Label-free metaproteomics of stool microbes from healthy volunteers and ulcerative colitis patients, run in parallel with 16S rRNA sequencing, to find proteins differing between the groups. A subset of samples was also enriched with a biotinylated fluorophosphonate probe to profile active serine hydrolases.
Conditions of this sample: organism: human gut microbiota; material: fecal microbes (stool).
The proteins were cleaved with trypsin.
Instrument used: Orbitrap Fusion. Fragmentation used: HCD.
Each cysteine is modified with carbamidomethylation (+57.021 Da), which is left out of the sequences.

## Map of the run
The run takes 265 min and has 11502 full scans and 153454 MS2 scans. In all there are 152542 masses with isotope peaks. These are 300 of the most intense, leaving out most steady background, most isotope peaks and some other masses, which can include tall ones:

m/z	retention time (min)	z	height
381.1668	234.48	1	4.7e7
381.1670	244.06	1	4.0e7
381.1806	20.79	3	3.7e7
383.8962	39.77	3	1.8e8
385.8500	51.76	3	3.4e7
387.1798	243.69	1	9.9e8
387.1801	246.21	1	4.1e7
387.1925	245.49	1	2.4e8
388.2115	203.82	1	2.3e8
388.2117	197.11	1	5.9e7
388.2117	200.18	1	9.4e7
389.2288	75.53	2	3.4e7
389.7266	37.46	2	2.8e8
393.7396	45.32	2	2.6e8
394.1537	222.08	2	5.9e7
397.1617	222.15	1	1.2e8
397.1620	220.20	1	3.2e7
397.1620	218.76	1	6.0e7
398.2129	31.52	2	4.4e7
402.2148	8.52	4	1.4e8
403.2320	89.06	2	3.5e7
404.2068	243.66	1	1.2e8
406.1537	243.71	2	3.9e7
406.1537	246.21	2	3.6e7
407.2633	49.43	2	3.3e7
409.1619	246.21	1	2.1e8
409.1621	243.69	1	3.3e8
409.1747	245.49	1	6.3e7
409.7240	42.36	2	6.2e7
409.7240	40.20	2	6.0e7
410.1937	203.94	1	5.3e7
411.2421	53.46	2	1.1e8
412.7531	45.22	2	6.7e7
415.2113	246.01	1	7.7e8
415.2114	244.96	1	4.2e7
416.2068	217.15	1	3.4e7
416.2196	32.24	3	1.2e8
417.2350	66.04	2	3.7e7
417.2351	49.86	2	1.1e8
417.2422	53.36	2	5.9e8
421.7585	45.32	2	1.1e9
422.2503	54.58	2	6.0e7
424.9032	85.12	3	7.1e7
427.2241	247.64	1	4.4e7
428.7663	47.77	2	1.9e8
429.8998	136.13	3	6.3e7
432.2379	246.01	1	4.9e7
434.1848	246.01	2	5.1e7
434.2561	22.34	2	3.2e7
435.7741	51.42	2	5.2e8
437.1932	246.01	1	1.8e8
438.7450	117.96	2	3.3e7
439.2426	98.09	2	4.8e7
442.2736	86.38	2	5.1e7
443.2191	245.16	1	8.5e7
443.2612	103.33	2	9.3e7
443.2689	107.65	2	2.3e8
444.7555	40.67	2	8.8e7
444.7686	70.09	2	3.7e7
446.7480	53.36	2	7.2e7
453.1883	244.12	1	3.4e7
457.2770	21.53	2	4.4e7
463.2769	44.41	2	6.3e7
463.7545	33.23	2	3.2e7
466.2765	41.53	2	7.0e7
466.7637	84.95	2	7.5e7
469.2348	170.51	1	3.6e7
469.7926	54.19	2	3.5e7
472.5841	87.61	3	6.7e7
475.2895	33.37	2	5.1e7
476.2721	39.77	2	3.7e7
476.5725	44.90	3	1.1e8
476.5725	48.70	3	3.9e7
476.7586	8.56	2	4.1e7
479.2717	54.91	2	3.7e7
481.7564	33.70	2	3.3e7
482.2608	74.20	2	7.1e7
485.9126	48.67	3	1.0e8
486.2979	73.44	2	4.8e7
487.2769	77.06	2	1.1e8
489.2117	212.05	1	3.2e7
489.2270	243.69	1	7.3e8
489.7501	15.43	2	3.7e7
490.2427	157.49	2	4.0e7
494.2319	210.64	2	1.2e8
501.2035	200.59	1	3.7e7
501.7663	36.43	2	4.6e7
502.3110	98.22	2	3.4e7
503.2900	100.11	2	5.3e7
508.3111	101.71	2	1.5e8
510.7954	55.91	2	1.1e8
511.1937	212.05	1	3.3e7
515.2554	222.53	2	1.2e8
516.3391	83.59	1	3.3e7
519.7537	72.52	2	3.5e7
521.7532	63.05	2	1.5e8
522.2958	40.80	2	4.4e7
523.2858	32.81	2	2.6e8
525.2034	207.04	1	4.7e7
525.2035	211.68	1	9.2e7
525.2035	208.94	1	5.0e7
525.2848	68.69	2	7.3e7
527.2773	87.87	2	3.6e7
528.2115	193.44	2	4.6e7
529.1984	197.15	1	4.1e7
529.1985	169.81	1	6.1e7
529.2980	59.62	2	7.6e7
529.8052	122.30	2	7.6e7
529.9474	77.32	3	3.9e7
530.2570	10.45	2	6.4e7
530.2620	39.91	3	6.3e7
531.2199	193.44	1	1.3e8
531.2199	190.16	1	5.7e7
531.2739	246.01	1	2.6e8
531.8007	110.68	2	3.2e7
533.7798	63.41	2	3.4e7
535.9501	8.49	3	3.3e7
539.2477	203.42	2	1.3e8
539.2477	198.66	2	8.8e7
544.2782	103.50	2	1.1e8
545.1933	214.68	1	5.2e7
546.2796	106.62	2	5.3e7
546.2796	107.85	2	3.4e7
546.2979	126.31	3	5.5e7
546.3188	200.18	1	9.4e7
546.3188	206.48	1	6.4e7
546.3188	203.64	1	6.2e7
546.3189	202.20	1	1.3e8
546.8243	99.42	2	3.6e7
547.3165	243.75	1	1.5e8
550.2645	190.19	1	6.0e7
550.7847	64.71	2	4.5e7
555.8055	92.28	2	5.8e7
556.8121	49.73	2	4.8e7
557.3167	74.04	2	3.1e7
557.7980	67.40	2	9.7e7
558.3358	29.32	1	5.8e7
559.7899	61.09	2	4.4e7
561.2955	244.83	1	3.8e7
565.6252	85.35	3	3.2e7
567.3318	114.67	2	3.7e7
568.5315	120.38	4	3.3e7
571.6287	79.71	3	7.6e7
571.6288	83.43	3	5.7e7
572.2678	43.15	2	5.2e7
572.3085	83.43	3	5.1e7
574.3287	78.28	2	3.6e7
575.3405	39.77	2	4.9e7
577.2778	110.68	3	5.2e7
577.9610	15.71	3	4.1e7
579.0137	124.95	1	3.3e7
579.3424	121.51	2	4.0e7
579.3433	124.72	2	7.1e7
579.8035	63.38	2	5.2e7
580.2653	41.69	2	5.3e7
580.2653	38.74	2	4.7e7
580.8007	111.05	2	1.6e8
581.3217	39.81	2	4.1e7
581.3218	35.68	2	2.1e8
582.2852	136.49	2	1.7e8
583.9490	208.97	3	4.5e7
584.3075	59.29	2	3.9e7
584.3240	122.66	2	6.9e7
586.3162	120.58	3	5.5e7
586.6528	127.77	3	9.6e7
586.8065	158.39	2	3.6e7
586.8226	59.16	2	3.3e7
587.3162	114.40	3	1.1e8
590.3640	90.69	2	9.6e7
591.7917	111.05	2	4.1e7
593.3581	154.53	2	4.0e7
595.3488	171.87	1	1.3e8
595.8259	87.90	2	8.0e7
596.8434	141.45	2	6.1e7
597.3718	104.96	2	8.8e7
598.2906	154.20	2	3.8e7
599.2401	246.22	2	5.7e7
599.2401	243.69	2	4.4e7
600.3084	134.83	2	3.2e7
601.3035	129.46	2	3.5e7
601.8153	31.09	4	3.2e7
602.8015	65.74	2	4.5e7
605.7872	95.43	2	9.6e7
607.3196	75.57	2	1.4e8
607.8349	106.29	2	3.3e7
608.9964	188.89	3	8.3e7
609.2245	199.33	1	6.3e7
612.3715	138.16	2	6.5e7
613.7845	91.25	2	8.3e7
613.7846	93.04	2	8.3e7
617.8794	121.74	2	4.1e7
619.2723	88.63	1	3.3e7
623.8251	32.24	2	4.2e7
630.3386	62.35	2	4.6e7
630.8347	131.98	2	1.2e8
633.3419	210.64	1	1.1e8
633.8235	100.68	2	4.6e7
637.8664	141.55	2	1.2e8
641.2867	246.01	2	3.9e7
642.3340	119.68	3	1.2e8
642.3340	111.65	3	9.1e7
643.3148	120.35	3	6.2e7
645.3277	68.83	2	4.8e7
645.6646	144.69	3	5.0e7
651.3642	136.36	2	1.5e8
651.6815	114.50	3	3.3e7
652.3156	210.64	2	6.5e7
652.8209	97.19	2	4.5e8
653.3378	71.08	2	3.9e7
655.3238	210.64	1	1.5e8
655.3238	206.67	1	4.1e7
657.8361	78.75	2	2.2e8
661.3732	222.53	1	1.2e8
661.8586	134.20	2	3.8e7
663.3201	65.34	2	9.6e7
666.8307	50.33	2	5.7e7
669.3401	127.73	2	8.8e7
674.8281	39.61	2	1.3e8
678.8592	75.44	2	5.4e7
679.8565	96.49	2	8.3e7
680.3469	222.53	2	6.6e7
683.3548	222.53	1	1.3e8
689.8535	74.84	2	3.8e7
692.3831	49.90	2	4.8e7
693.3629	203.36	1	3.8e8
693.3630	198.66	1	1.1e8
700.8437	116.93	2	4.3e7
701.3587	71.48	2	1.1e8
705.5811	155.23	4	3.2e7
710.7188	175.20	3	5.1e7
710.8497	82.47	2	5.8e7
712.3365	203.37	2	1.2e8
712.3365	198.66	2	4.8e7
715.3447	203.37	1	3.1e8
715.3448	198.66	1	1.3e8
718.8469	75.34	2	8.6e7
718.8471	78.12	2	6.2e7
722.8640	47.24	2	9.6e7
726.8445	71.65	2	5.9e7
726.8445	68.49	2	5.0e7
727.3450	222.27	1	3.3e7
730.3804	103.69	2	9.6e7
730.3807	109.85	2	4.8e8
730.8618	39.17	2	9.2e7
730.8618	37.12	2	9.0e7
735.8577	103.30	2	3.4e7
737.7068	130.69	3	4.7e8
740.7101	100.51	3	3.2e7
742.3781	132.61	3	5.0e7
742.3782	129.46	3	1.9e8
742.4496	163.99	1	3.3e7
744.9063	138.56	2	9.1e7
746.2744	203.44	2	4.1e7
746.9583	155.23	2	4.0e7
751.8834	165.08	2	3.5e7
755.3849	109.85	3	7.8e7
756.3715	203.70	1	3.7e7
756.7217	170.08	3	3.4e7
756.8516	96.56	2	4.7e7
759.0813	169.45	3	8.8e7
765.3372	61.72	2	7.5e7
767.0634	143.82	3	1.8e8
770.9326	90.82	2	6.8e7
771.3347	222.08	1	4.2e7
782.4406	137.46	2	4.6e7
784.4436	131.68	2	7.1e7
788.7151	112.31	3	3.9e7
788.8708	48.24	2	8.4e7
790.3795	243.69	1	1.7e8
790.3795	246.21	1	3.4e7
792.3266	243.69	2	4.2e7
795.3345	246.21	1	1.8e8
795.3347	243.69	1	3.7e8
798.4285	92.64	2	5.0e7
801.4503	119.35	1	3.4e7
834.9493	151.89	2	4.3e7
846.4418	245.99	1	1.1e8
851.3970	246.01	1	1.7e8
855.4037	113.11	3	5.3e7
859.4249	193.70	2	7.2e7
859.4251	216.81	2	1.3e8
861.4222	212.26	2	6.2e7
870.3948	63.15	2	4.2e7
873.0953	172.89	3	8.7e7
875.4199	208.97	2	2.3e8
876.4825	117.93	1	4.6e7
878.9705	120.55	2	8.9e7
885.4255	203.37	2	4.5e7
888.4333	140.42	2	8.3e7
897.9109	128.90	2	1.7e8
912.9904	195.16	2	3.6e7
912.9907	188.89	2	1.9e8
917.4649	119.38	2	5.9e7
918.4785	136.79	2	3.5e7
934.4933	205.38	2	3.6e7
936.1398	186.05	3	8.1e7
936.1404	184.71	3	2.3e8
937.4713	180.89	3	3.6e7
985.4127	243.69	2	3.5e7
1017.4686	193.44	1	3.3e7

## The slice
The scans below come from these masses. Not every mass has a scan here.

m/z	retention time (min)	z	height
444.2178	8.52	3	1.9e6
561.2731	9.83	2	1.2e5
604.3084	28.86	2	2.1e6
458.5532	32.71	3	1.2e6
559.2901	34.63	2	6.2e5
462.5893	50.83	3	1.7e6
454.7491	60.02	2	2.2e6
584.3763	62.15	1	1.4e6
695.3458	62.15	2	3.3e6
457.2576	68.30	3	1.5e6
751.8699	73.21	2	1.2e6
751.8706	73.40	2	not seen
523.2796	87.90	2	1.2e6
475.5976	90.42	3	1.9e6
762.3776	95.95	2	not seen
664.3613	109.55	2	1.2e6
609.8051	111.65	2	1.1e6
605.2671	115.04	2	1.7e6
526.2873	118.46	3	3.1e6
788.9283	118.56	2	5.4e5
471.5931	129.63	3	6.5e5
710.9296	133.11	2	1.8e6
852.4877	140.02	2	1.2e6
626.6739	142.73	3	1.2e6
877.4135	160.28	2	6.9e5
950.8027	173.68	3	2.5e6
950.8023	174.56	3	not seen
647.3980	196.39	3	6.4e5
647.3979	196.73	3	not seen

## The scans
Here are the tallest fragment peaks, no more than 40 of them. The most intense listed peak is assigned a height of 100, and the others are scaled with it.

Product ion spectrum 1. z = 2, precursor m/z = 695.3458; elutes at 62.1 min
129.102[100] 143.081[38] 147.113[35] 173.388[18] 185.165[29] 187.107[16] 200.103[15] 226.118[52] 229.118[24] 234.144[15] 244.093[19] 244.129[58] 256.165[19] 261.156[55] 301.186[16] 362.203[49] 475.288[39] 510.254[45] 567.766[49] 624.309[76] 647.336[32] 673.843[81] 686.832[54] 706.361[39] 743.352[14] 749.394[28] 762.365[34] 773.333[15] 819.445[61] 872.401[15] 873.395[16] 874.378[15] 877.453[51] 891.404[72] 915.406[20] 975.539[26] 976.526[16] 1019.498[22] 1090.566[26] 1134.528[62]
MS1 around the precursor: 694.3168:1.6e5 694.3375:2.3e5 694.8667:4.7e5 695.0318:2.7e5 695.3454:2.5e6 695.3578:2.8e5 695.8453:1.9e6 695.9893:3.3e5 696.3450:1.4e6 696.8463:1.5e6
Suggested sequence: none found

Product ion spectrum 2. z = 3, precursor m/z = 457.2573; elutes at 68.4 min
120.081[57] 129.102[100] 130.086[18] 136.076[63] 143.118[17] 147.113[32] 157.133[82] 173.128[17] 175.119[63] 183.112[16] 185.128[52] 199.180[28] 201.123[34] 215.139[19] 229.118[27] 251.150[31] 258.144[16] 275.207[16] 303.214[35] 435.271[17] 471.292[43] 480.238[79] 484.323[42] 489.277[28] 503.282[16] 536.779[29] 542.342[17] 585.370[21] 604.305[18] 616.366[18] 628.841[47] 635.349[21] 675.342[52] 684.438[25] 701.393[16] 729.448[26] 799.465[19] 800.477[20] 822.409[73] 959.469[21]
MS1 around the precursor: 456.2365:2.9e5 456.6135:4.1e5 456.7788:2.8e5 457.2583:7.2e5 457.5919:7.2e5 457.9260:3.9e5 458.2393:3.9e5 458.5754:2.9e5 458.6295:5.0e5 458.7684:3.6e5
Suggested sequence: IALLHFADGEKR (confidence 99%)
Assignments: 120.081 imm. F; 157.133 a2; 175.119 y1; 185.128 b2; 251.150 LH internal; 258.144 EK internal; 303.214 y2; 435.271 ALLH internal; 480.238 y8^2; 489.277 y4; 536.779 y9^2; 604.305 y5; 628.841 y11^2; 675.342 y6; 822.409 y7; 959.469 y8

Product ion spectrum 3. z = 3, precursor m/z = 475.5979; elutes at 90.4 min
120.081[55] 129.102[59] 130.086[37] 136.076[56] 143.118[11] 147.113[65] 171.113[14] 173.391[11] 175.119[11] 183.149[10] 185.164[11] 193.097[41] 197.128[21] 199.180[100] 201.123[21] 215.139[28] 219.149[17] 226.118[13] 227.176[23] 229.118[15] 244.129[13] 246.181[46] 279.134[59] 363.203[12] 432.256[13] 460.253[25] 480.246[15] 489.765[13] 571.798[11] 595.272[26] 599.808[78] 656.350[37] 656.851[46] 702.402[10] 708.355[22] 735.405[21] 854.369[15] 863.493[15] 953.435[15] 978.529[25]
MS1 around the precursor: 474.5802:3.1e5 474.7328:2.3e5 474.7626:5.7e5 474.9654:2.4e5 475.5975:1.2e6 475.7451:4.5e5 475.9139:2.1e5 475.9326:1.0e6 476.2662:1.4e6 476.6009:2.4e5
Suggested sequence: ILGYDKENFVVK (confidence 99%)
Assignments: 120.081 imm. F; 129.102 y1-H2O; 130.086 y1-NH3; 136.076 imm. Y; 143.118 LG-CO internal; 147.113 y1; 171.113 LG internal; 199.180 a2; 227.176 b2; 244.129 DK internal; 246.181 y2; 432.256 y7^2; 460.253 NFVV internal; 489.765 y8^2; 599.808 y10^2; 656.350 y11^2; 656.851 y11^2 M+1; 735.405 y6; 863.493 y7; 978.529 y8

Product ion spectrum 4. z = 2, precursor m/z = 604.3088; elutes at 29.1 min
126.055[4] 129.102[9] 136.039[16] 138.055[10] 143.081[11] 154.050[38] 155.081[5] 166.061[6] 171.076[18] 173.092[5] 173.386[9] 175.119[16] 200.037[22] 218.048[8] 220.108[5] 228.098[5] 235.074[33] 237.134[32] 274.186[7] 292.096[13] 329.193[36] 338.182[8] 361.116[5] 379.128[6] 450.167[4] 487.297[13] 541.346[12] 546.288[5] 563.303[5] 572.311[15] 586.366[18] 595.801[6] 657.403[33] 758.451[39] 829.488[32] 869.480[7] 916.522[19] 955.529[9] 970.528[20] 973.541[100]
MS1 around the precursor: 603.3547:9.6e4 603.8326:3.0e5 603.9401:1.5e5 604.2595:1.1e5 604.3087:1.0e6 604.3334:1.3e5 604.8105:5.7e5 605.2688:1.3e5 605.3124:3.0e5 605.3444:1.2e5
Suggested sequence: SM[+15.9949]GSATAVNVVR (confidence 99%)
Assignments: 155.081 AT-H2O internal; 171.076 b2-CH4SO; 173.092 AT internal; 175.119 y1; 228.098 b3-CH4SO; 235.074 b2; 274.186 y2; 292.096 b3; 361.116 b4-H2O; 379.128 b4; 450.167 b5; 487.297 y4; 572.311 parent-CH4SO^2; 586.366 y5; 657.403 y6; 758.451 y7; 829.488 y8; 916.522 y9; 955.529 y10-H2O; 973.541 y10

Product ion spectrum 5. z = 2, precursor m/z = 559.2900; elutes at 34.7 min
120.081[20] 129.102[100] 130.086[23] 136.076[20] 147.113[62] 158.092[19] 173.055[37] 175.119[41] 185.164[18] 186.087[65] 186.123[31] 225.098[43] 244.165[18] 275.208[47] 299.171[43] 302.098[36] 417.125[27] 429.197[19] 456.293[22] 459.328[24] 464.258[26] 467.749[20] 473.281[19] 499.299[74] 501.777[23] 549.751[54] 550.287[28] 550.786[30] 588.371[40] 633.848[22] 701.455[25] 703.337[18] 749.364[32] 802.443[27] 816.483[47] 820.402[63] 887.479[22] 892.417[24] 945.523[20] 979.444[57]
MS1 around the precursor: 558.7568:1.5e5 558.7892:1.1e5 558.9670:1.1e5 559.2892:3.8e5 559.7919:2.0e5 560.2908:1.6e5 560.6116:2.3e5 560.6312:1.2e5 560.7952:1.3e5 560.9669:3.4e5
Suggested sequence: no peptide assigned

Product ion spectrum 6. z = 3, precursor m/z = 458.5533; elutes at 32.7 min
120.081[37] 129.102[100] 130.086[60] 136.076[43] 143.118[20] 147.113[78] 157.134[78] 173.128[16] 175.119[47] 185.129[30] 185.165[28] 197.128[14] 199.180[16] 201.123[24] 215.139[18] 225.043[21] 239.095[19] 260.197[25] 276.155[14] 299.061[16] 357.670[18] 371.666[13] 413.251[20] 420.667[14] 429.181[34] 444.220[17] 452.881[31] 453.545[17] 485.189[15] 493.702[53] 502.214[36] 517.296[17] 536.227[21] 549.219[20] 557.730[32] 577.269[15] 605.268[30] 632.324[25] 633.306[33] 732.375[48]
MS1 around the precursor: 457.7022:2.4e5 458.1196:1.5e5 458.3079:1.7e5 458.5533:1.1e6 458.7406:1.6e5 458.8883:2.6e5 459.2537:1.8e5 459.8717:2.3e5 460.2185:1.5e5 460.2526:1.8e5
Suggested sequence: [+43.0058]-FREEHDEQIK (confidence 70%)
Assignments: 120.081 imm. F; 129.102 y1-H2O; 130.086 y1-NH3; 147.113 y1; 260.197 y2; 371.666 b5^2; 420.667 b6-NH3^2; 429.181 b6^2; 452.881 parent-NH3^3; 485.189 b7-NH3^2; 493.702 b7^2; 517.296 y4; 549.219 b8-NH3^2; 557.730 b8^2; 577.269 a4; 605.268 b4; 632.324 y5

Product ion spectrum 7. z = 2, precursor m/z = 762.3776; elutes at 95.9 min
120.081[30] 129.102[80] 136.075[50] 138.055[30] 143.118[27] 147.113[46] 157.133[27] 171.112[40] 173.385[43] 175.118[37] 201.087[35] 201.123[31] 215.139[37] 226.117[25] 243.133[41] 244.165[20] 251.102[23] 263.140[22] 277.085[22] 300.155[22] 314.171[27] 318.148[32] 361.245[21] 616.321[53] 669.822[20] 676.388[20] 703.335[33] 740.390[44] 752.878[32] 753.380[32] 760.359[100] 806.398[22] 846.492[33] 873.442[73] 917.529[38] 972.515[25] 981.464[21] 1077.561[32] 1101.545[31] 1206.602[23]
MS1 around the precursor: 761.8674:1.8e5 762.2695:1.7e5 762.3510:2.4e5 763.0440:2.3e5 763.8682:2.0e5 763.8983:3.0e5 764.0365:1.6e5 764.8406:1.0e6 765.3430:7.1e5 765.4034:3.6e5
Suggested sequence: AVM[+15.9949]ECAGITDVLTK (confidence 99%)
Assignments: 129.102 y1-H2O; 143.118 a2; 147.113 y1; 171.112 b2; 318.148 b3; 361.245 y3; 676.388 y6; 846.492 y8; 917.529 y9; 1077.561 y10; 1206.602 y11

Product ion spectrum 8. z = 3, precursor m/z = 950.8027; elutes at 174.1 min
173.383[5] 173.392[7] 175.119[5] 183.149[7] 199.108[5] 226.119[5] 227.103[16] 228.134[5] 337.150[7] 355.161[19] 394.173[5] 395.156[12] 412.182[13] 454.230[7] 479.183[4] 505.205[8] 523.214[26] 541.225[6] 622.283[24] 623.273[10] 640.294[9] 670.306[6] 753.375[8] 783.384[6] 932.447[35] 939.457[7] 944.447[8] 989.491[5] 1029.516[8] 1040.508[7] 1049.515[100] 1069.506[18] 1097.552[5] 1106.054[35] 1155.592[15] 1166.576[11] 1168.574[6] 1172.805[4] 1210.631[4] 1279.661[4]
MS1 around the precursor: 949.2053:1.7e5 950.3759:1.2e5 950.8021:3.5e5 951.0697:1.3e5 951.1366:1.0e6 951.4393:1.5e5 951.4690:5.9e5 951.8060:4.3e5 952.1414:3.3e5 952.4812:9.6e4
Suggested sequence: EGPEQVIPINSEELFVHPLWNRSC (confidence 90%)
Assignments: 199.108 PE-CO internal; 227.103 PE internal; 228.134 QV internal; 337.150 PEQ-H2O internal; 355.161 PEQ internal; 395.156 b4-H2O; 412.182 GPEQ internal; 454.230 PEQV internal; 523.214 b5-H2O; 541.225 b5; 622.283 b6-H2O; 623.273 b6-NH3; 640.294 b6; 670.306 PINSEE internal; 753.375 b7; 932.447 y7; 944.447 y15^2; 1040.508 y17-H2O^2; 1049.515 y17^2; 1069.506 y8; 1097.552 y18-NH3^2; 1106.054 y18^2; 1155.592 y19^2; 1168.574 y9; 1210.631 y20-H2O^2

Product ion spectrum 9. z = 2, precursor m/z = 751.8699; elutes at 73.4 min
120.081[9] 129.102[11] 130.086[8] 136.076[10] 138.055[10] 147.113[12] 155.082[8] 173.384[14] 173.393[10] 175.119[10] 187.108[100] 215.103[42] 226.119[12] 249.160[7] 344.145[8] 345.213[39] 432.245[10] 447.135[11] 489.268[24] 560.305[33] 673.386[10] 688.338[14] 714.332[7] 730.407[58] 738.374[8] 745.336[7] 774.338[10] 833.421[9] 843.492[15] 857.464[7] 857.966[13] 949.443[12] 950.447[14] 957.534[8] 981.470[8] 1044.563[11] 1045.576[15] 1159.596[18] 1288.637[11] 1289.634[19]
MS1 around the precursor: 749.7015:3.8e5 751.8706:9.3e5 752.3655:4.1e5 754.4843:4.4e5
Suggested sequence: DVEDSNLGLAGSPTK (confidence 99%)
Assignments: 129.102 y1-H2O; 130.086 y1-NH3; 147.113 y1; 187.108 a2; 215.103 b2; 344.145 b3; 345.213 y3; 432.245 y4; 489.268 y5; 560.305 y6; 673.386 y7; 730.407 y8; 843.492 y9; 957.534 y10; 1044.563 y11; 1159.596 y12; 1288.637 y13

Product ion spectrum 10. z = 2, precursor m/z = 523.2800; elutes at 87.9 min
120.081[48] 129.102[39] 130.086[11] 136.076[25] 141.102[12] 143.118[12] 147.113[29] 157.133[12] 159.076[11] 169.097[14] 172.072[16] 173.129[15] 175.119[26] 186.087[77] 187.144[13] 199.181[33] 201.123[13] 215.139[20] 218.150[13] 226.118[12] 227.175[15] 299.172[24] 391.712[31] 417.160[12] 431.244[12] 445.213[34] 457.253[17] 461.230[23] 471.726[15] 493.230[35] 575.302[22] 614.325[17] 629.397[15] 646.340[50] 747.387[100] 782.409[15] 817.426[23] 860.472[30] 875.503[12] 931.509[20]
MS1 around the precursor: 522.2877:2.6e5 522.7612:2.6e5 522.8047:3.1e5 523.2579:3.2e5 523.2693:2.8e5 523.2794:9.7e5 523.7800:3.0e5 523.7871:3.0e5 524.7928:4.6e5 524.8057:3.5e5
Suggested sequence: [+43.0058]-AALTADEIAK (confidence 85%)
Assignments: 129.102 y1-H2O; 130.086 y1-NH3; 147.113 y1; 186.087 b2; 187.144 LT-CO internal; 201.123 y2-NH3; 215.139 LT internal; 218.150 y2; 299.172 b3; 417.160 TADE internal; 457.253 y9-H2O^2; 575.302 y5; 646.340 y6; 747.387 y7; 860.472 y8; 931.509 y9

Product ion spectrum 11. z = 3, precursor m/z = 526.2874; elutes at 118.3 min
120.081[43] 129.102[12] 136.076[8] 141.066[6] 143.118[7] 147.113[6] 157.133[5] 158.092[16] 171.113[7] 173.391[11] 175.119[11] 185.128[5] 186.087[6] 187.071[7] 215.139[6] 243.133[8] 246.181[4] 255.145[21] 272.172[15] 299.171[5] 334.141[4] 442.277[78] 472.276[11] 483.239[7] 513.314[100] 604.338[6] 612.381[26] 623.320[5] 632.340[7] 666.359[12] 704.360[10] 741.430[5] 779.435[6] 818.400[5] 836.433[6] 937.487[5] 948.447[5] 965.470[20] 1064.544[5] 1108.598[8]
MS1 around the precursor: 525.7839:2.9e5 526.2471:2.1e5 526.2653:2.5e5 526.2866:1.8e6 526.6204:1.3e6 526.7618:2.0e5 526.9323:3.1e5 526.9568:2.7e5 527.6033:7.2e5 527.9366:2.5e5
Suggested sequence: FN[+0.9840]KLQFGEVAGLPR (confidence 75%); or FNKLQ[+0.9840]FGEVAGLPR (confidence 25%)
The doubt is over which residue is modified.
Assignments (first sequence): 120.081 imm. F; 143.118 VA-CO internal; 158.092 y1-NH3; 171.113 VA internal; 175.119 y1; 187.071 GE internal; 255.145 y2-NH3; 272.172 y2; 334.141 FGE internal; 442.277 y4; 483.239 b8^2; 513.314 y5; 612.381 y6; 632.340 b5; 741.430 y7; 836.433 b7; 948.447 b8-NH3; 965.470 b8; 1064.544 b9

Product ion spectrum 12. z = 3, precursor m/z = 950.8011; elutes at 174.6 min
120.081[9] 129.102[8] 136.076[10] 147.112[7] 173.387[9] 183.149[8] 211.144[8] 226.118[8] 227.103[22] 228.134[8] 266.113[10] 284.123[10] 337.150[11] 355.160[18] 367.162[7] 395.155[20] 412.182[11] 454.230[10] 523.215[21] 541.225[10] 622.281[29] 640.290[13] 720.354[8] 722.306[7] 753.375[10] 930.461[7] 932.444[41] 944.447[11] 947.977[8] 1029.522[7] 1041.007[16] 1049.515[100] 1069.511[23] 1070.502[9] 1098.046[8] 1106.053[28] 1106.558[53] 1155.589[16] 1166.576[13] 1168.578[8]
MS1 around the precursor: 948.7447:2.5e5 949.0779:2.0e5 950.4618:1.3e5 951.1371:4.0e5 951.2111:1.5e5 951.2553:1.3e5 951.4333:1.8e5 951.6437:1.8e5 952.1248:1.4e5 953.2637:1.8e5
Same precursor as scan 8 and at about the same time. Recurring here: that scan's b7, y7, y8, y9, y15^2, y17^2, y18^2 and y19^2.
Suggested sequence: EGPEQVIPINSEELFVHPLWNRSC (confidence 90%)
Assignments: 120.081 imm. F; 183.149 IP-CO internal; 211.144 IP internal; 227.103 PE internal; 228.134 QV internal; 266.113 b3-H2O; 284.123 b3; 337.150 PEQ-H2O internal; 355.160 PEQ internal; 395.155 b4-H2O; 412.182 GPEQ internal; 454.230 PEQV internal; 523.215 b5-H2O; 541.225 b5; 622.281 b6-H2O; 640.290 b6; 722.306 y5; 753.375 b7; 932.444 y7; 944.447 y15^2; 1041.007 y17-NH3^2; 1049.515 y17^2; 1069.511 y8; 1106.053 y18^2; 1106.558 y18^2 M+1; 1155.589 y19^2; 1168.578 y9

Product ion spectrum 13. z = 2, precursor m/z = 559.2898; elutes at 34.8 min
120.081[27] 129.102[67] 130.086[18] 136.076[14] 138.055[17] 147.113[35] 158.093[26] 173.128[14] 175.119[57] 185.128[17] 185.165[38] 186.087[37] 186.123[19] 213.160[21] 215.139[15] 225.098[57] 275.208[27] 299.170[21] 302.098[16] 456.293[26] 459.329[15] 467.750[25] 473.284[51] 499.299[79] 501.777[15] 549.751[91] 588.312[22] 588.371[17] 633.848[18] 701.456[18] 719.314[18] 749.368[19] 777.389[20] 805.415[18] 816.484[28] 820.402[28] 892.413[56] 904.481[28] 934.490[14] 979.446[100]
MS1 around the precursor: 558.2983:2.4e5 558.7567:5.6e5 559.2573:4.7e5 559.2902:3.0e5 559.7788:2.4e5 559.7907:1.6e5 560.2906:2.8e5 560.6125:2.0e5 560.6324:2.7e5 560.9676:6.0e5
Suggested sequence: not identified

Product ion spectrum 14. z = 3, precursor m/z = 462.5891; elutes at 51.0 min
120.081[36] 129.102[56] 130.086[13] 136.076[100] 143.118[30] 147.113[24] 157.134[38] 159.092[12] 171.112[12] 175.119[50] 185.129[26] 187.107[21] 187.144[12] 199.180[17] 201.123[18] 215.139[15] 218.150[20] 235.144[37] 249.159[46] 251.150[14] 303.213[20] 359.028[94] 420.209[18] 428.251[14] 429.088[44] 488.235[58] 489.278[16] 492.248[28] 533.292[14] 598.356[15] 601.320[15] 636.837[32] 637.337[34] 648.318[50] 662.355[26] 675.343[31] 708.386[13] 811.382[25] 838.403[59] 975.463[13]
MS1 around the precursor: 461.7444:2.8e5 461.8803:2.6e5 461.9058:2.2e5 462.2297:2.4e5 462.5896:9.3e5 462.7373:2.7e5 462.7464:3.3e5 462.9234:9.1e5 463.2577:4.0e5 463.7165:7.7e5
Suggested sequence: unknown

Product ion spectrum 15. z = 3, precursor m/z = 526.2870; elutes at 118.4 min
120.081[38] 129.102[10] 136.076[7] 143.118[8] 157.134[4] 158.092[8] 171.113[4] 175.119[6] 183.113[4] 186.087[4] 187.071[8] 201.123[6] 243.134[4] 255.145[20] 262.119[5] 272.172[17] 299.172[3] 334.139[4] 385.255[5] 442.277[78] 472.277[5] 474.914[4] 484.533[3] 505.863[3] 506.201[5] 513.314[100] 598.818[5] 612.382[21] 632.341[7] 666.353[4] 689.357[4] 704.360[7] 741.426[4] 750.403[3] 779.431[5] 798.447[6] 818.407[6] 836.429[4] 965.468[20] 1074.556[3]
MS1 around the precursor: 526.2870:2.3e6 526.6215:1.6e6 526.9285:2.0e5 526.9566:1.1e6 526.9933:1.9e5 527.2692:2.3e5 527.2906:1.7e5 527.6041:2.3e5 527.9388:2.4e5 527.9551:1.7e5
Suggested sequence: FNKLQ[+0.9840]FGEVAGLPR (confidence 95%)
Assignments: 120.081 imm. F; 143.118 VA-CO internal; 158.092 y1-NH3; 171.113 VA internal; 175.119 y1; 187.071 GE internal; 243.134 LQ[+0.9840] internal; 255.145 y2-NH3; 262.119 b2; 272.172 y2; 334.139 Q[+0.9840]FG internal; 385.255 y3; 442.277 y4; 513.314 y5; 612.382 y6; 632.341 b5; 741.426 y7; 798.447 y8; 836.429 b7; 965.468 b8; 1074.556 y10

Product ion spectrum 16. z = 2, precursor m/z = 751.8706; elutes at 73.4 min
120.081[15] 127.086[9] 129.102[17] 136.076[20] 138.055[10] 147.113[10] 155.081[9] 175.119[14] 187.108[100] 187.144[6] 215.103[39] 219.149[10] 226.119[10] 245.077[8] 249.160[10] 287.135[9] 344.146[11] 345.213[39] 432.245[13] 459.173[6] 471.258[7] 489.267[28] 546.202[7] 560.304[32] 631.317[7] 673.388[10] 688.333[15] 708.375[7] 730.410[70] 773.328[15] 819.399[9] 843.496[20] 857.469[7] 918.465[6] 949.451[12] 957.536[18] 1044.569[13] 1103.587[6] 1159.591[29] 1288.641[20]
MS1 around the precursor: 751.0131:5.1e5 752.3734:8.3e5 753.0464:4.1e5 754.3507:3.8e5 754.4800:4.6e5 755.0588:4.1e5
Same precursor as scan 9 and at about the same time. Recurring here: that scan's y6, y7, y8, y9, y10, y11, y12 and y13.
Suggested sequence: DVEDSNLGLAGSPTK (confidence 99%)
Assignments: 129.102 y1-H2O; 147.113 y1; 187.108 a2; 215.103 b2; 245.077 ED internal; 344.146 b3; 345.213 y3; 432.245 y4; 459.173 b4; 471.258 y5-H2O; 489.267 y5; 546.202 b5; 560.304 y6; 673.388 y7; 730.410 y8; 773.328 b7; 843.496 y9; 957.536 y10; 1044.569 y11; 1159.591 y12; 1288.641 y13

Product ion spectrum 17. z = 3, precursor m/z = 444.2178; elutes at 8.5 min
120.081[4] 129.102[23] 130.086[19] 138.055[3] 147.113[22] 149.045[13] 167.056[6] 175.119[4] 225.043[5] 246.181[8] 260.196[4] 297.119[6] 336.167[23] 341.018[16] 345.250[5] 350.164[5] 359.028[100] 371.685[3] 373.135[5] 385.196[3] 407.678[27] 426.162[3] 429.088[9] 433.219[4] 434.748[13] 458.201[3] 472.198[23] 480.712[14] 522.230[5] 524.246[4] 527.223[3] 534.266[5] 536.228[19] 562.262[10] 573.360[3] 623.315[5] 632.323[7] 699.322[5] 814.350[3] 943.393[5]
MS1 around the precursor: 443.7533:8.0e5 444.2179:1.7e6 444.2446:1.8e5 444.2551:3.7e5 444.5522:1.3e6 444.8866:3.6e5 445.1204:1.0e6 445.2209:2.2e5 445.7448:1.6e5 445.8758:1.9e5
Suggested sequence: FREEHDEQIK (confidence 99%)
Assignments: 120.081 imm. F; 129.102 y1-H2O; 130.086 y1-NH3; 147.113 y1; 260.196 y2; 350.164 b5^2; 373.135 DEQ internal; 385.196 y6^2; 407.678 b6^2; 433.219 b3; 472.198 b7^2; 527.223 b8-H2O^2; 534.266 a4; 536.228 b8^2; 562.262 b4; 632.323 y5; 699.322 b5; 814.350 b6; 943.393 b7

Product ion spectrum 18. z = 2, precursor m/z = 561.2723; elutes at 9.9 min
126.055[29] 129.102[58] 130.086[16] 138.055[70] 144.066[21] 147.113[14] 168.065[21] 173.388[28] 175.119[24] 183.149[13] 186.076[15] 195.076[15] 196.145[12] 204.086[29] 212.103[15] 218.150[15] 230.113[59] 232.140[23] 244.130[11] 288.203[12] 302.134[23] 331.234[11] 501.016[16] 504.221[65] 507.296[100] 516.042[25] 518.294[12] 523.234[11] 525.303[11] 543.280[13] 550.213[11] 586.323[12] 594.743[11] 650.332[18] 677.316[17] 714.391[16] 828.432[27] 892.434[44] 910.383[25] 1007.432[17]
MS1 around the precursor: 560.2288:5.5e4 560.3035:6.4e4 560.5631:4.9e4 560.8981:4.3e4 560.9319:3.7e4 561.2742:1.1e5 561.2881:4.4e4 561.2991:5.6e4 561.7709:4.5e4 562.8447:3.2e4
Suggested sequence: TQNGAAM[+15.9949]SIGR (confidence 65%)
Assignments: 175.119 y1; 212.103 b2-H2O; 230.113 b2; 232.140 y2; 650.332 y6; 714.391 y8-CH4SO; 828.432 y9-CH4SO; 892.434 y9

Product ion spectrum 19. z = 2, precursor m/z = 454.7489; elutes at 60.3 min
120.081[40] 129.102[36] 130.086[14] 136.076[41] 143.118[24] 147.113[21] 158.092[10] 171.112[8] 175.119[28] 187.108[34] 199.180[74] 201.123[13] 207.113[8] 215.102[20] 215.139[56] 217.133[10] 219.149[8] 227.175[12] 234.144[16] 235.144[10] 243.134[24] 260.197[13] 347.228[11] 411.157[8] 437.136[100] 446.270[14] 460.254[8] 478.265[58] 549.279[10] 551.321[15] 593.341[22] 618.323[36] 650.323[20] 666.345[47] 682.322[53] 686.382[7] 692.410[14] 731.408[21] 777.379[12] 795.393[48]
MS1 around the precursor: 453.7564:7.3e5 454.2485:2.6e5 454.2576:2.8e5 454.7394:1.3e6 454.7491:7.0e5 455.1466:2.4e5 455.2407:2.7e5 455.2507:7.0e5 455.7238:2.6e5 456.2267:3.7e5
Suggested sequence: LLGM[+15.9949]PFSK (confidence 99%)
Assignments: 120.081 imm. F; 129.102 y1-H2O; 130.086 y1-NH3; 147.113 y1; 199.180 a2; 227.175 b2; 234.144 y2; 460.254 y4-H2O; 478.265 y4; 618.323 y6-CH4SO; 682.322 y6; 731.408 y7-CH4SO

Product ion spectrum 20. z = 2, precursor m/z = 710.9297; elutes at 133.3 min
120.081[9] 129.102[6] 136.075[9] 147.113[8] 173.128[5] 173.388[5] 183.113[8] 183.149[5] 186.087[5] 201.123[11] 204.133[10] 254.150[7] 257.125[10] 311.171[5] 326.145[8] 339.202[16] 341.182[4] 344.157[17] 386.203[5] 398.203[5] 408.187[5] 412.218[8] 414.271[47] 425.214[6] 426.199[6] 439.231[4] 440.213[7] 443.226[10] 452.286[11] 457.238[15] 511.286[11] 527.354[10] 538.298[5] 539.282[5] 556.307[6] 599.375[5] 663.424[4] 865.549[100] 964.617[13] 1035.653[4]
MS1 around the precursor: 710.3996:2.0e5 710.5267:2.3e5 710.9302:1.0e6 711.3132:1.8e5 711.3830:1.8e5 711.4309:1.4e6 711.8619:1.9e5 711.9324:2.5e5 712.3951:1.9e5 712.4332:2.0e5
Suggested sequence: LSANAVPIQIPIGK (confidence 99%)
Assignments: 129.102 y1-H2O; 147.113 y1; 173.128 a2; 183.113 b2-H2O; 186.087 AN internal; 201.123 b2; 204.133 y2; 254.150 b3-H2O; 257.125 ANA internal; 339.202 PIQ internal; 344.157 SANA internal; 386.203 b4; 414.271 y4; 439.231 b5-H2O; 440.213 b5-NH3; 452.286 PIQI internal; 457.238 b5; 527.354 y5; 538.298 b6-H2O; 539.282 b6-NH3; 556.307 b6; 865.549 y8; 964.617 y9; 1035.653 y10

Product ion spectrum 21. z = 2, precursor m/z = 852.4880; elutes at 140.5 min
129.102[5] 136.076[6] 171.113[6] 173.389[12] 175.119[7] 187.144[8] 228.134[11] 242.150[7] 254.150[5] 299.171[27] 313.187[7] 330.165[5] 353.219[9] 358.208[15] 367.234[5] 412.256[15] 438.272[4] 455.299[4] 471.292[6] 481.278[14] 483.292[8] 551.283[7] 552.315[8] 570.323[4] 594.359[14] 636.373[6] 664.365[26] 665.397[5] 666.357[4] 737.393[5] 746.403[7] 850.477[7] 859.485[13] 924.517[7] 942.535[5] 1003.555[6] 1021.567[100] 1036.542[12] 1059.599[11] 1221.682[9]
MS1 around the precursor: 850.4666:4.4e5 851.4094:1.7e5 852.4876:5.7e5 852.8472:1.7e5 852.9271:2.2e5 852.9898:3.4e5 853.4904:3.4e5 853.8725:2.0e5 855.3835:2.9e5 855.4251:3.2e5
Suggested sequence: AVQLASLPPAGDILPNK (confidence 99%)
Assignments: 129.102 y1-H2O; 171.113 b2; 228.134 VQ internal; 242.150 QL internal; 299.171 b3; 313.187 QLA internal; 358.208 y3; 412.256 b4; 438.272 ILPN internal; 455.299 a5; 471.292 y4; 483.292 b5; 551.283 PPAGDI internal; 552.315 b6-H2O; 570.323 b6; 665.397 b7-H2O; 924.517 y9; 1003.555 y10-H2O; 1021.567 y10; 1221.682 y12

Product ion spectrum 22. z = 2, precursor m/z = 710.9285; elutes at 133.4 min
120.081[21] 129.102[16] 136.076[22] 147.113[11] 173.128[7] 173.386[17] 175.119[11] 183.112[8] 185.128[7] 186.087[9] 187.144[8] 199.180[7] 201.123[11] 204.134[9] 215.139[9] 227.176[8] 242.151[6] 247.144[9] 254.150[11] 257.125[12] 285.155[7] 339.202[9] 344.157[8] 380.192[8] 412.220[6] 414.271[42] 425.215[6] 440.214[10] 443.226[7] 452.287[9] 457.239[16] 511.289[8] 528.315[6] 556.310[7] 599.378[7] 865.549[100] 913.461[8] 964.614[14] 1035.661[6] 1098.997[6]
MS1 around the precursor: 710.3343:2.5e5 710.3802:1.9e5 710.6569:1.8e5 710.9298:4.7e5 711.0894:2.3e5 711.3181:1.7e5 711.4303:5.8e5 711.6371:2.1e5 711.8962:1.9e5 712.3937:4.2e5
The same precursor as scan 20 and at about the same time. Recurring here: scan 20's b5, b6, y1, y2, y4, y8, y9 and y10.
Suggested sequence: LSANAVPIQIPIGK (confidence 99%)
Assignments: 129.102 y1-H2O; 147.113 y1; 173.128 a2; 183.112 b2-H2O; 186.087 AN internal; 201.123 b2; 204.134 y2; 242.151 IQ internal; 254.150 b3-H2O; 257.125 ANA internal; 285.155 NAV internal; 339.202 PIQ internal; 344.157 SANA internal; 414.271 y4; 440.214 b5-NH3; 452.287 PIQI internal; 457.239 b5; 528.315 a6; 556.310 b6; 865.549 y8; 964.614 y9; 1035.661 y10

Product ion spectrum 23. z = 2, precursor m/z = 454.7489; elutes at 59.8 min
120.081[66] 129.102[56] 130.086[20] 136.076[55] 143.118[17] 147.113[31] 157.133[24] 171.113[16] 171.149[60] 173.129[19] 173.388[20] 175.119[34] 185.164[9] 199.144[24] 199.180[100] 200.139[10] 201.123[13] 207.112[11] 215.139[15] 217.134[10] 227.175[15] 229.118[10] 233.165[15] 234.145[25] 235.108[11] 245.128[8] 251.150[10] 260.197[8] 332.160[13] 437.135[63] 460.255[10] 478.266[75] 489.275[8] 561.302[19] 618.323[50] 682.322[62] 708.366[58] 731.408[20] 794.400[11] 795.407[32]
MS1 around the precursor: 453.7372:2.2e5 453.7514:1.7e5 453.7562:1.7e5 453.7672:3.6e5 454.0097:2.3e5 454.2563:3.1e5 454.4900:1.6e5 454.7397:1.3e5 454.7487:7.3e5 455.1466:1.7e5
Same precursor as scan 19. The peaks in common include that scan's b2, y1, y2, y4 and y6.
Suggested sequence: LLGM[+15.9949]PFSK (confidence 99%)
Assignments: 120.081 imm. F; 129.102 y1-H2O; 130.086 y1-NH3; 147.113 y1; 199.180 a2; 227.175 b2; 234.145 y2; 332.160 PFS internal; 460.255 y4-H2O; 478.266 y4; 561.302 y5-CH4SO; 618.323 y6-CH4SO; 682.322 y6; 731.408 y7-CH4SO; 795.407 y7

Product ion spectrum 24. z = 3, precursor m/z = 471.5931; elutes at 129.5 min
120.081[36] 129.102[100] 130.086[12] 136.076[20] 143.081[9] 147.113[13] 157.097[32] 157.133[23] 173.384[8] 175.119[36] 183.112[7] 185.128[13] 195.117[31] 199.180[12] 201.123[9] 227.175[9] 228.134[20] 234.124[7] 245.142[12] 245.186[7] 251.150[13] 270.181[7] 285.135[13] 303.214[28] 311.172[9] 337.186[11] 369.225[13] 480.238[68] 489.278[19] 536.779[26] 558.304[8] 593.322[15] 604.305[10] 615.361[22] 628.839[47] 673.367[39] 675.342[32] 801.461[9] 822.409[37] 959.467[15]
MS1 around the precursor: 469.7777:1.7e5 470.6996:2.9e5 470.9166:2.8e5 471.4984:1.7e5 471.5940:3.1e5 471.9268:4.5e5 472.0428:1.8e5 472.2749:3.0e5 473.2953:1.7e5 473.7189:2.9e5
Compared with scan 2, this peptide measures about 43.01 Da heavier. Recurring here: scan 2's y4, y5, y6, y7, y8, y8^2, y9^2 and y11^2. Shifted by that mass: that scan's b2 to 228.134.
Suggested sequence: [+43.0058]-IALLHFADGEKR (confidence 85%)
Assignments: 120.081 imm. F; 129.102 a1; 157.097 b1; 157.133 AL-CO internal; 175.119 y1; 185.128 AL internal; 199.180 LL-CO internal; 227.175 LL internal; 228.134 b2; 245.142 y4^2; 251.150 LH internal; 285.135 HF internal; 303.214 y2; 480.238 y8^2; 489.278 y4; 536.779 y9^2; 593.322 y10^2; 604.305 y5; 628.839 y11^2; 675.342 y6; 822.409 y7; 959.467 y8

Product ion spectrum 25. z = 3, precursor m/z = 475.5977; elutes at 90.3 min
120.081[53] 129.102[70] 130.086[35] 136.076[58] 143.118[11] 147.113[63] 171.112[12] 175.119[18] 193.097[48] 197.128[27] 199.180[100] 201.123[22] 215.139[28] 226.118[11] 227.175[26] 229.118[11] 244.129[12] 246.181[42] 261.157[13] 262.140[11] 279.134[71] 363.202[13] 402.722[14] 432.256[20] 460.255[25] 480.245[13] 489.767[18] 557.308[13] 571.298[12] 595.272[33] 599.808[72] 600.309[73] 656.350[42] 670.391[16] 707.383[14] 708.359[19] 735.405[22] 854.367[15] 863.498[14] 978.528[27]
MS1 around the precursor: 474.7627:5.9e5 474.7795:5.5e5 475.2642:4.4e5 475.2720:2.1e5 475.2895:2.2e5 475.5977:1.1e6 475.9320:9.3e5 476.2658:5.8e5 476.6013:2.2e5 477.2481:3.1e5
The same precursor as scan 3 and at about the same time. The peaks in common include that scan's y2, y6, y7, y7^2, y8, y8^2, y10^2 and y11^2.
Suggested sequence: ILGYDKENFVVK (confidence 99%)
Assignments: 120.081 imm. F; 129.102 y1-H2O; 130.086 y1-NH3; 136.076 imm. Y; 143.118 LG-CO internal; 147.113 y1; 171.112 LG internal; 199.180 a2; 227.175 b2; 244.129 DK internal; 246.181 y2; 432.256 y7^2; 460.255 NFVV internal; 489.767 y8^2; 571.298 y9^2; 599.808 y10^2; 600.309 y10^2 M+1; 656.350 y11^2; 735.405 y6; 863.498 y7; 978.528 y8

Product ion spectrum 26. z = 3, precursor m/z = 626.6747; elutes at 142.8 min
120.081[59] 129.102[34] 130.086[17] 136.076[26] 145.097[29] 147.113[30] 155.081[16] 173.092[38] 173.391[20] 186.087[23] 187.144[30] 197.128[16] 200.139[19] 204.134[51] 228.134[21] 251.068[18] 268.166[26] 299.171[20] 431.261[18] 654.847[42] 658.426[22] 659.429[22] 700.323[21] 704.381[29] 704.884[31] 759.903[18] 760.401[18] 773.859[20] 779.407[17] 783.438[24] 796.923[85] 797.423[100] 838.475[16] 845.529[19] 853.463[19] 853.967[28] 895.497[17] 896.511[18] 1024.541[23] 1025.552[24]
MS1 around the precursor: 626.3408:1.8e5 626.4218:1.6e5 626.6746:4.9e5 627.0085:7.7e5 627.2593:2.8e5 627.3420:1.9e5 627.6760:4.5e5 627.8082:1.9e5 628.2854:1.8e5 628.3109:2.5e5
Suggested sequence: ATIGQVGNIEHDLVNIGK (confidence 99%)
Assignments: 129.102 y1-H2O; 130.086 y1-NH3; 145.097 a2; 147.113 y1; 155.081 b2-H2O; 173.092 b2; 186.087 GQ internal; 200.139 QV-CO internal; 204.134 y2; 228.134 QV internal; 268.166 b3-H2O; 299.171 IGQ internal; 431.261 y4; 654.847 y12^2; 704.381 y13^2; 704.884 y13^2 M+1; 759.903 y14-NH3^2; 760.401 y14-NH3^2 M+1; 796.923 y15^2; 797.423 y15^2 M+1; 853.463 y16^2; 853.967 y16^2 M+1; 895.497 y8; 1024.541 y9; 1025.552 y9 M+1

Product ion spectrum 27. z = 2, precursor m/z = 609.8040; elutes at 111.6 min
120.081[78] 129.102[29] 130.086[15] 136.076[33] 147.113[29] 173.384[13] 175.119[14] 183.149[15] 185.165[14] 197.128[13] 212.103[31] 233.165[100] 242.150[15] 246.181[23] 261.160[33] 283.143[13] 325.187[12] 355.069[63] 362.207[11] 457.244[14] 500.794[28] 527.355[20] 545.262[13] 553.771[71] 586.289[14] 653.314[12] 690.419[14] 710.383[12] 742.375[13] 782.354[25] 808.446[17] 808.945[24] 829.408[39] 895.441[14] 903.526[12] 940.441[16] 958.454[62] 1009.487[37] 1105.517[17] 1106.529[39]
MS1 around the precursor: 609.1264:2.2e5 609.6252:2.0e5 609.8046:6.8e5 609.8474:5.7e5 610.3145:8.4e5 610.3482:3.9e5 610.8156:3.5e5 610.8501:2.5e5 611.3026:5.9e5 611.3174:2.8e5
Suggested sequence: IFESGVEYFK (confidence 99%)
Assignments: 120.081 imm. F; 129.102 y1-H2O; 130.086 y1-NH3; 136.076 imm. Y; 147.113 y1; 233.165 a2; 261.160 b2; 362.207 a3; 457.244 y3; 586.289 y4; 742.375 y6; 829.408 y7; 940.441 y8-H2O; 958.454 y8; 1105.517 y9
Probable co-eluting peptide: LPNLEDYEVK/2 at m/z 610.31, with 246.181 y2; 325.187 b3; 653.314 y5; 782.354 y6; 895.441 y7; 1009.487 y8; 1106.529 y9

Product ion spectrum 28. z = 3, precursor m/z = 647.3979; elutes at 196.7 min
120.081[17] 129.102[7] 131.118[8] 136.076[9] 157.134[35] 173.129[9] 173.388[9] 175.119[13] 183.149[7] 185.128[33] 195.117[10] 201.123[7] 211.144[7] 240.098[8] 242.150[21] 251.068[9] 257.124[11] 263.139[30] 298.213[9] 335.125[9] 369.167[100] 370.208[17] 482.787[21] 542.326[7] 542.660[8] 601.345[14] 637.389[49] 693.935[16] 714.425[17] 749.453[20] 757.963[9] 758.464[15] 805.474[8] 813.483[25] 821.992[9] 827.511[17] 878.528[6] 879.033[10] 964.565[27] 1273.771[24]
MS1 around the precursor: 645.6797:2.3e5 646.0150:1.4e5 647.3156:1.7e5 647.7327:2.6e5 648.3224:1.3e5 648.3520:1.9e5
Suggested sequence: ALLQQLPLVHLLAQNIR (confidence 99%)
Assignments: 157.134 a2; 175.119 y1; 183.149 LP-CO internal; 185.128 b2; 211.144 LP internal; 242.150 LQ internal; 257.124 QQ internal; 298.213 b3; 370.208 LQQ internal; 482.787 y8^2; 601.345 y5; 637.389 y11^2; 693.935 y12^2; 714.425 y6; 749.453 y13-NH3^2; 757.963 y13^2; 758.464 y13^2 M+1; 813.483 y14-NH3^2; 821.992 y14^2; 827.511 y7; 878.528 y15^2; 879.033 y15^2 M+1; 964.565 y8; 1273.771 y11

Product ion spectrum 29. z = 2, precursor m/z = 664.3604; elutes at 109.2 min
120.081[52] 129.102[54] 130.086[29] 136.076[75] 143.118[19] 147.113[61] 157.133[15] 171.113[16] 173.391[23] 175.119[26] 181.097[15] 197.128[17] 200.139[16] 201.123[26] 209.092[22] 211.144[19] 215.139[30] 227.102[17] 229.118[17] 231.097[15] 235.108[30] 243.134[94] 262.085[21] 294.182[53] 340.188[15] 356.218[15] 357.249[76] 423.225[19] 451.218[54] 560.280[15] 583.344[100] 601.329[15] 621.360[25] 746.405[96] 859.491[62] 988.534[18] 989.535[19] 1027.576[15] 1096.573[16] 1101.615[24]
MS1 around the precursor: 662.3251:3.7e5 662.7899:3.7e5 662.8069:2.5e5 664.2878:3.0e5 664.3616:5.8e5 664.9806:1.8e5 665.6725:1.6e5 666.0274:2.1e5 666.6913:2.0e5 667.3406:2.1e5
Suggested sequence: EPLEIYPEPIK (confidence 99%)
Assignments: 129.102 y1-H2O; 130.086 y1-NH3; 136.076 imm. Y; 147.113 y1; 209.092 b2-H2O; 211.144 PL internal; 215.139 LE-CO internal; 227.102 b2; 243.134 LE internal; 340.188 b3; 356.218 LEI internal; 357.249 y3; 451.218 b4-H2O; 583.344 y5; 746.405 y6; 859.491 y7; 988.534 y8; 989.535 y8 M+1; 1101.615 y9

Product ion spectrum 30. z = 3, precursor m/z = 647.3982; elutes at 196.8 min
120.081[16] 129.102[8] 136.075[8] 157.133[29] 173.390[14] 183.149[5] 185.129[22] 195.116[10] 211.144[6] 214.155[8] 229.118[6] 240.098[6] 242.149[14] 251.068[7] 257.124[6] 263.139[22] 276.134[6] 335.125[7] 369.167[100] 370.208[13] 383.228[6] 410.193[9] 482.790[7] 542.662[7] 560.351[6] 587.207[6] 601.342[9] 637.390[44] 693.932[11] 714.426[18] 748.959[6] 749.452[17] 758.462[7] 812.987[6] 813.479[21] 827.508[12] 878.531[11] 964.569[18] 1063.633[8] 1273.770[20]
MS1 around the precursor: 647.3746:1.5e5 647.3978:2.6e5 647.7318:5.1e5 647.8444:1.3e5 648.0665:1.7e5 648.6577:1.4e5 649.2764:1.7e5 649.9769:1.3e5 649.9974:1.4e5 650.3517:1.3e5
The same precursor as scan 28 and at about the same time. Recurring here: that scan's y6, y7, y8, y8^2, y11, y11^2, y12^2 and y15^2.
Suggested sequence: ALLQQLPLVHLLAQNIR (confidence 99%)
Assignments: 157.133 a2; 183.149 LP-CO internal; 185.129 b2; 211.144 LP internal; 214.155 LQ-CO internal; 242.149 LQ internal; 257.124 QQ internal; 370.208 LQQ internal; 482.790 y8^2; 560.351 PLVHL internal; 601.342 y5; 637.390 y11^2; 693.932 y12^2; 714.426 y6; 749.452 y13-NH3^2; 813.479 y14-NH3^2; 827.508 y7; 878.531 y15^2; 964.569 y8; 1063.633 y9; 1273.770 y11

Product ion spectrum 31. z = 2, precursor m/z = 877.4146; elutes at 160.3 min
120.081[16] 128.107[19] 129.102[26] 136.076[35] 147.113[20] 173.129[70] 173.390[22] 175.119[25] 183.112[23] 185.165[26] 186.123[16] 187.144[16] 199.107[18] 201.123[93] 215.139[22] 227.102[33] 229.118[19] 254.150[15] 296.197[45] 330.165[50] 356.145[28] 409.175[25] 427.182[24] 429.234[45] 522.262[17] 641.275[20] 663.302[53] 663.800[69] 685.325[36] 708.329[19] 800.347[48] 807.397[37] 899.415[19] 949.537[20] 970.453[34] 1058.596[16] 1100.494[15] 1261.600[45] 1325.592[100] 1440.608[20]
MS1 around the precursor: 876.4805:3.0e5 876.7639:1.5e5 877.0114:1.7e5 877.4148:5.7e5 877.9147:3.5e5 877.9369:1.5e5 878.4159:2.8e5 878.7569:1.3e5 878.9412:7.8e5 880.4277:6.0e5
Suggested sequence: VTLDPEEAVDYIM[+15.9949]DK (confidence 99%)
Assignments: 129.102 y1-H2O; 136.076 imm. Y; 147.113 y1; 173.129 a2; 183.112 b2-H2O; 187.144 TL-CO internal; 199.107 PE-CO internal; 201.123 b2; 215.139 TL internal; 227.102 PE internal; 229.118 LD internal; 296.197 b3-H2O; 330.165 TLD internal; 356.145 PEE internal; 409.175 y3; 427.182 PEEA internal; 429.234 b4; 522.262 y4; 641.275 PEEAVD internal; 663.302 y11^2; 663.800 y11^2 M+1; 685.325 y5; 800.347 y6; 899.415 y7; 970.453 y8; 1261.600 y11-CH4SO; 1325.592 y11; 1440.608 y12

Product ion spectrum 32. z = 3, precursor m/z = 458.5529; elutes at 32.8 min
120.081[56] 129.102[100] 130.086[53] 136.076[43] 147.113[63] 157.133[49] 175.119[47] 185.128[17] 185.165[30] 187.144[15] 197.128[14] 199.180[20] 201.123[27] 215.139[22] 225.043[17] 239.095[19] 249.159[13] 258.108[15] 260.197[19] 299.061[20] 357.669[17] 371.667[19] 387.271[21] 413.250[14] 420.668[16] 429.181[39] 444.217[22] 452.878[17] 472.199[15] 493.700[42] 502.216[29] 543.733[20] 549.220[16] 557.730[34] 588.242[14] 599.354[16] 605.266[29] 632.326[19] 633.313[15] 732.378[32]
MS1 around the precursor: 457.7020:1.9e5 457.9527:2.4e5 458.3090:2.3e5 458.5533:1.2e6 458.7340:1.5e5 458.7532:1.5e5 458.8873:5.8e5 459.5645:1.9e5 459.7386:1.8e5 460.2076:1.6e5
Against scan 17, this peptide measures about 43.01 Da heavier. The peaks in common include that scan's y1, y2 and y5. Shifted by that mass, divided by the ion's charge: that scan's b4 to 605.266, b5^2 to 371.667, b6^2 to 429.181, b7^2 to 493.700, b8^2 to 557.730.
Suggested sequence: [+43.0058]-FREEHDEQIK (confidence 75%)
Assignments: 120.081 imm. F; 129.102 y1-H2O; 130.086 y1-NH3; 147.113 y1; 260.197 y2; 371.667 b5^2; 420.668 b6-NH3^2; 429.181 b6^2; 452.878 parent-NH3^3; 493.700 b7^2; 549.220 b8-NH3^2; 557.730 b8^2; 588.242 b4-NH3; 605.266 b4; 632.326 y5

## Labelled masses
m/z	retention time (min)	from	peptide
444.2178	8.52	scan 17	FREEHDEQIK
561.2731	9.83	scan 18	TQNGAAM[+15.9949]SIGR (uncertain)
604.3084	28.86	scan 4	SM[+15.9949]GSATAVNVVR
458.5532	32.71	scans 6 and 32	[+43.0058]-FREEHDEQIK (uncertain)
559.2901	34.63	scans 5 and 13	unknown
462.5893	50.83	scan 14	unknown
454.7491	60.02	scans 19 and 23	LLGM[+15.9949]PFSK
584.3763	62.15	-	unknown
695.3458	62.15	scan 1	unknown
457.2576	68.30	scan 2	IALLHFADGEKR
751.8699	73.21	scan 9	DVEDSNLGLAGSPTK
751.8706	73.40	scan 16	DVEDSNLGLAGSPTK
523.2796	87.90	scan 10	[+43.0058]-AALTADEIAK
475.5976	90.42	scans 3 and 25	ILGYDKENFVVK
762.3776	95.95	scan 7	AVM[+15.9949]ECAGITDVLTK
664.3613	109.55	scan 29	EPLEIYPEPIK
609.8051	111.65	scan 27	IFESGVEYFK
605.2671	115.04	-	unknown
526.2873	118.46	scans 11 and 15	FNKLQ[+0.9840]FGEVAGLPR
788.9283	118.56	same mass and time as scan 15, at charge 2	FNKLQ[+0.9840]FGEVAGLPR
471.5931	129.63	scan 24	[+43.0058]-IALLHFADGEKR
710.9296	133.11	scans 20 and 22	LSANAVPIQIPIGK
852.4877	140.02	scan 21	AVQLASLPPAGDILPNK
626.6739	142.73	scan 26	ATIGQVGNIEHDLVNIGK
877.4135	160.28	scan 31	VTLDPEEAVDYIM[+15.9949]DK
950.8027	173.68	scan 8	EGPEQVIPINSEELFVHPLWNRSC
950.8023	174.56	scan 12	EGPEQVIPINSEELFVHPLWNRSC
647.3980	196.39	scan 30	ALLQQLPLVHLLAQNIR
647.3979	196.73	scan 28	ALLQQLPLVHLLAQNIR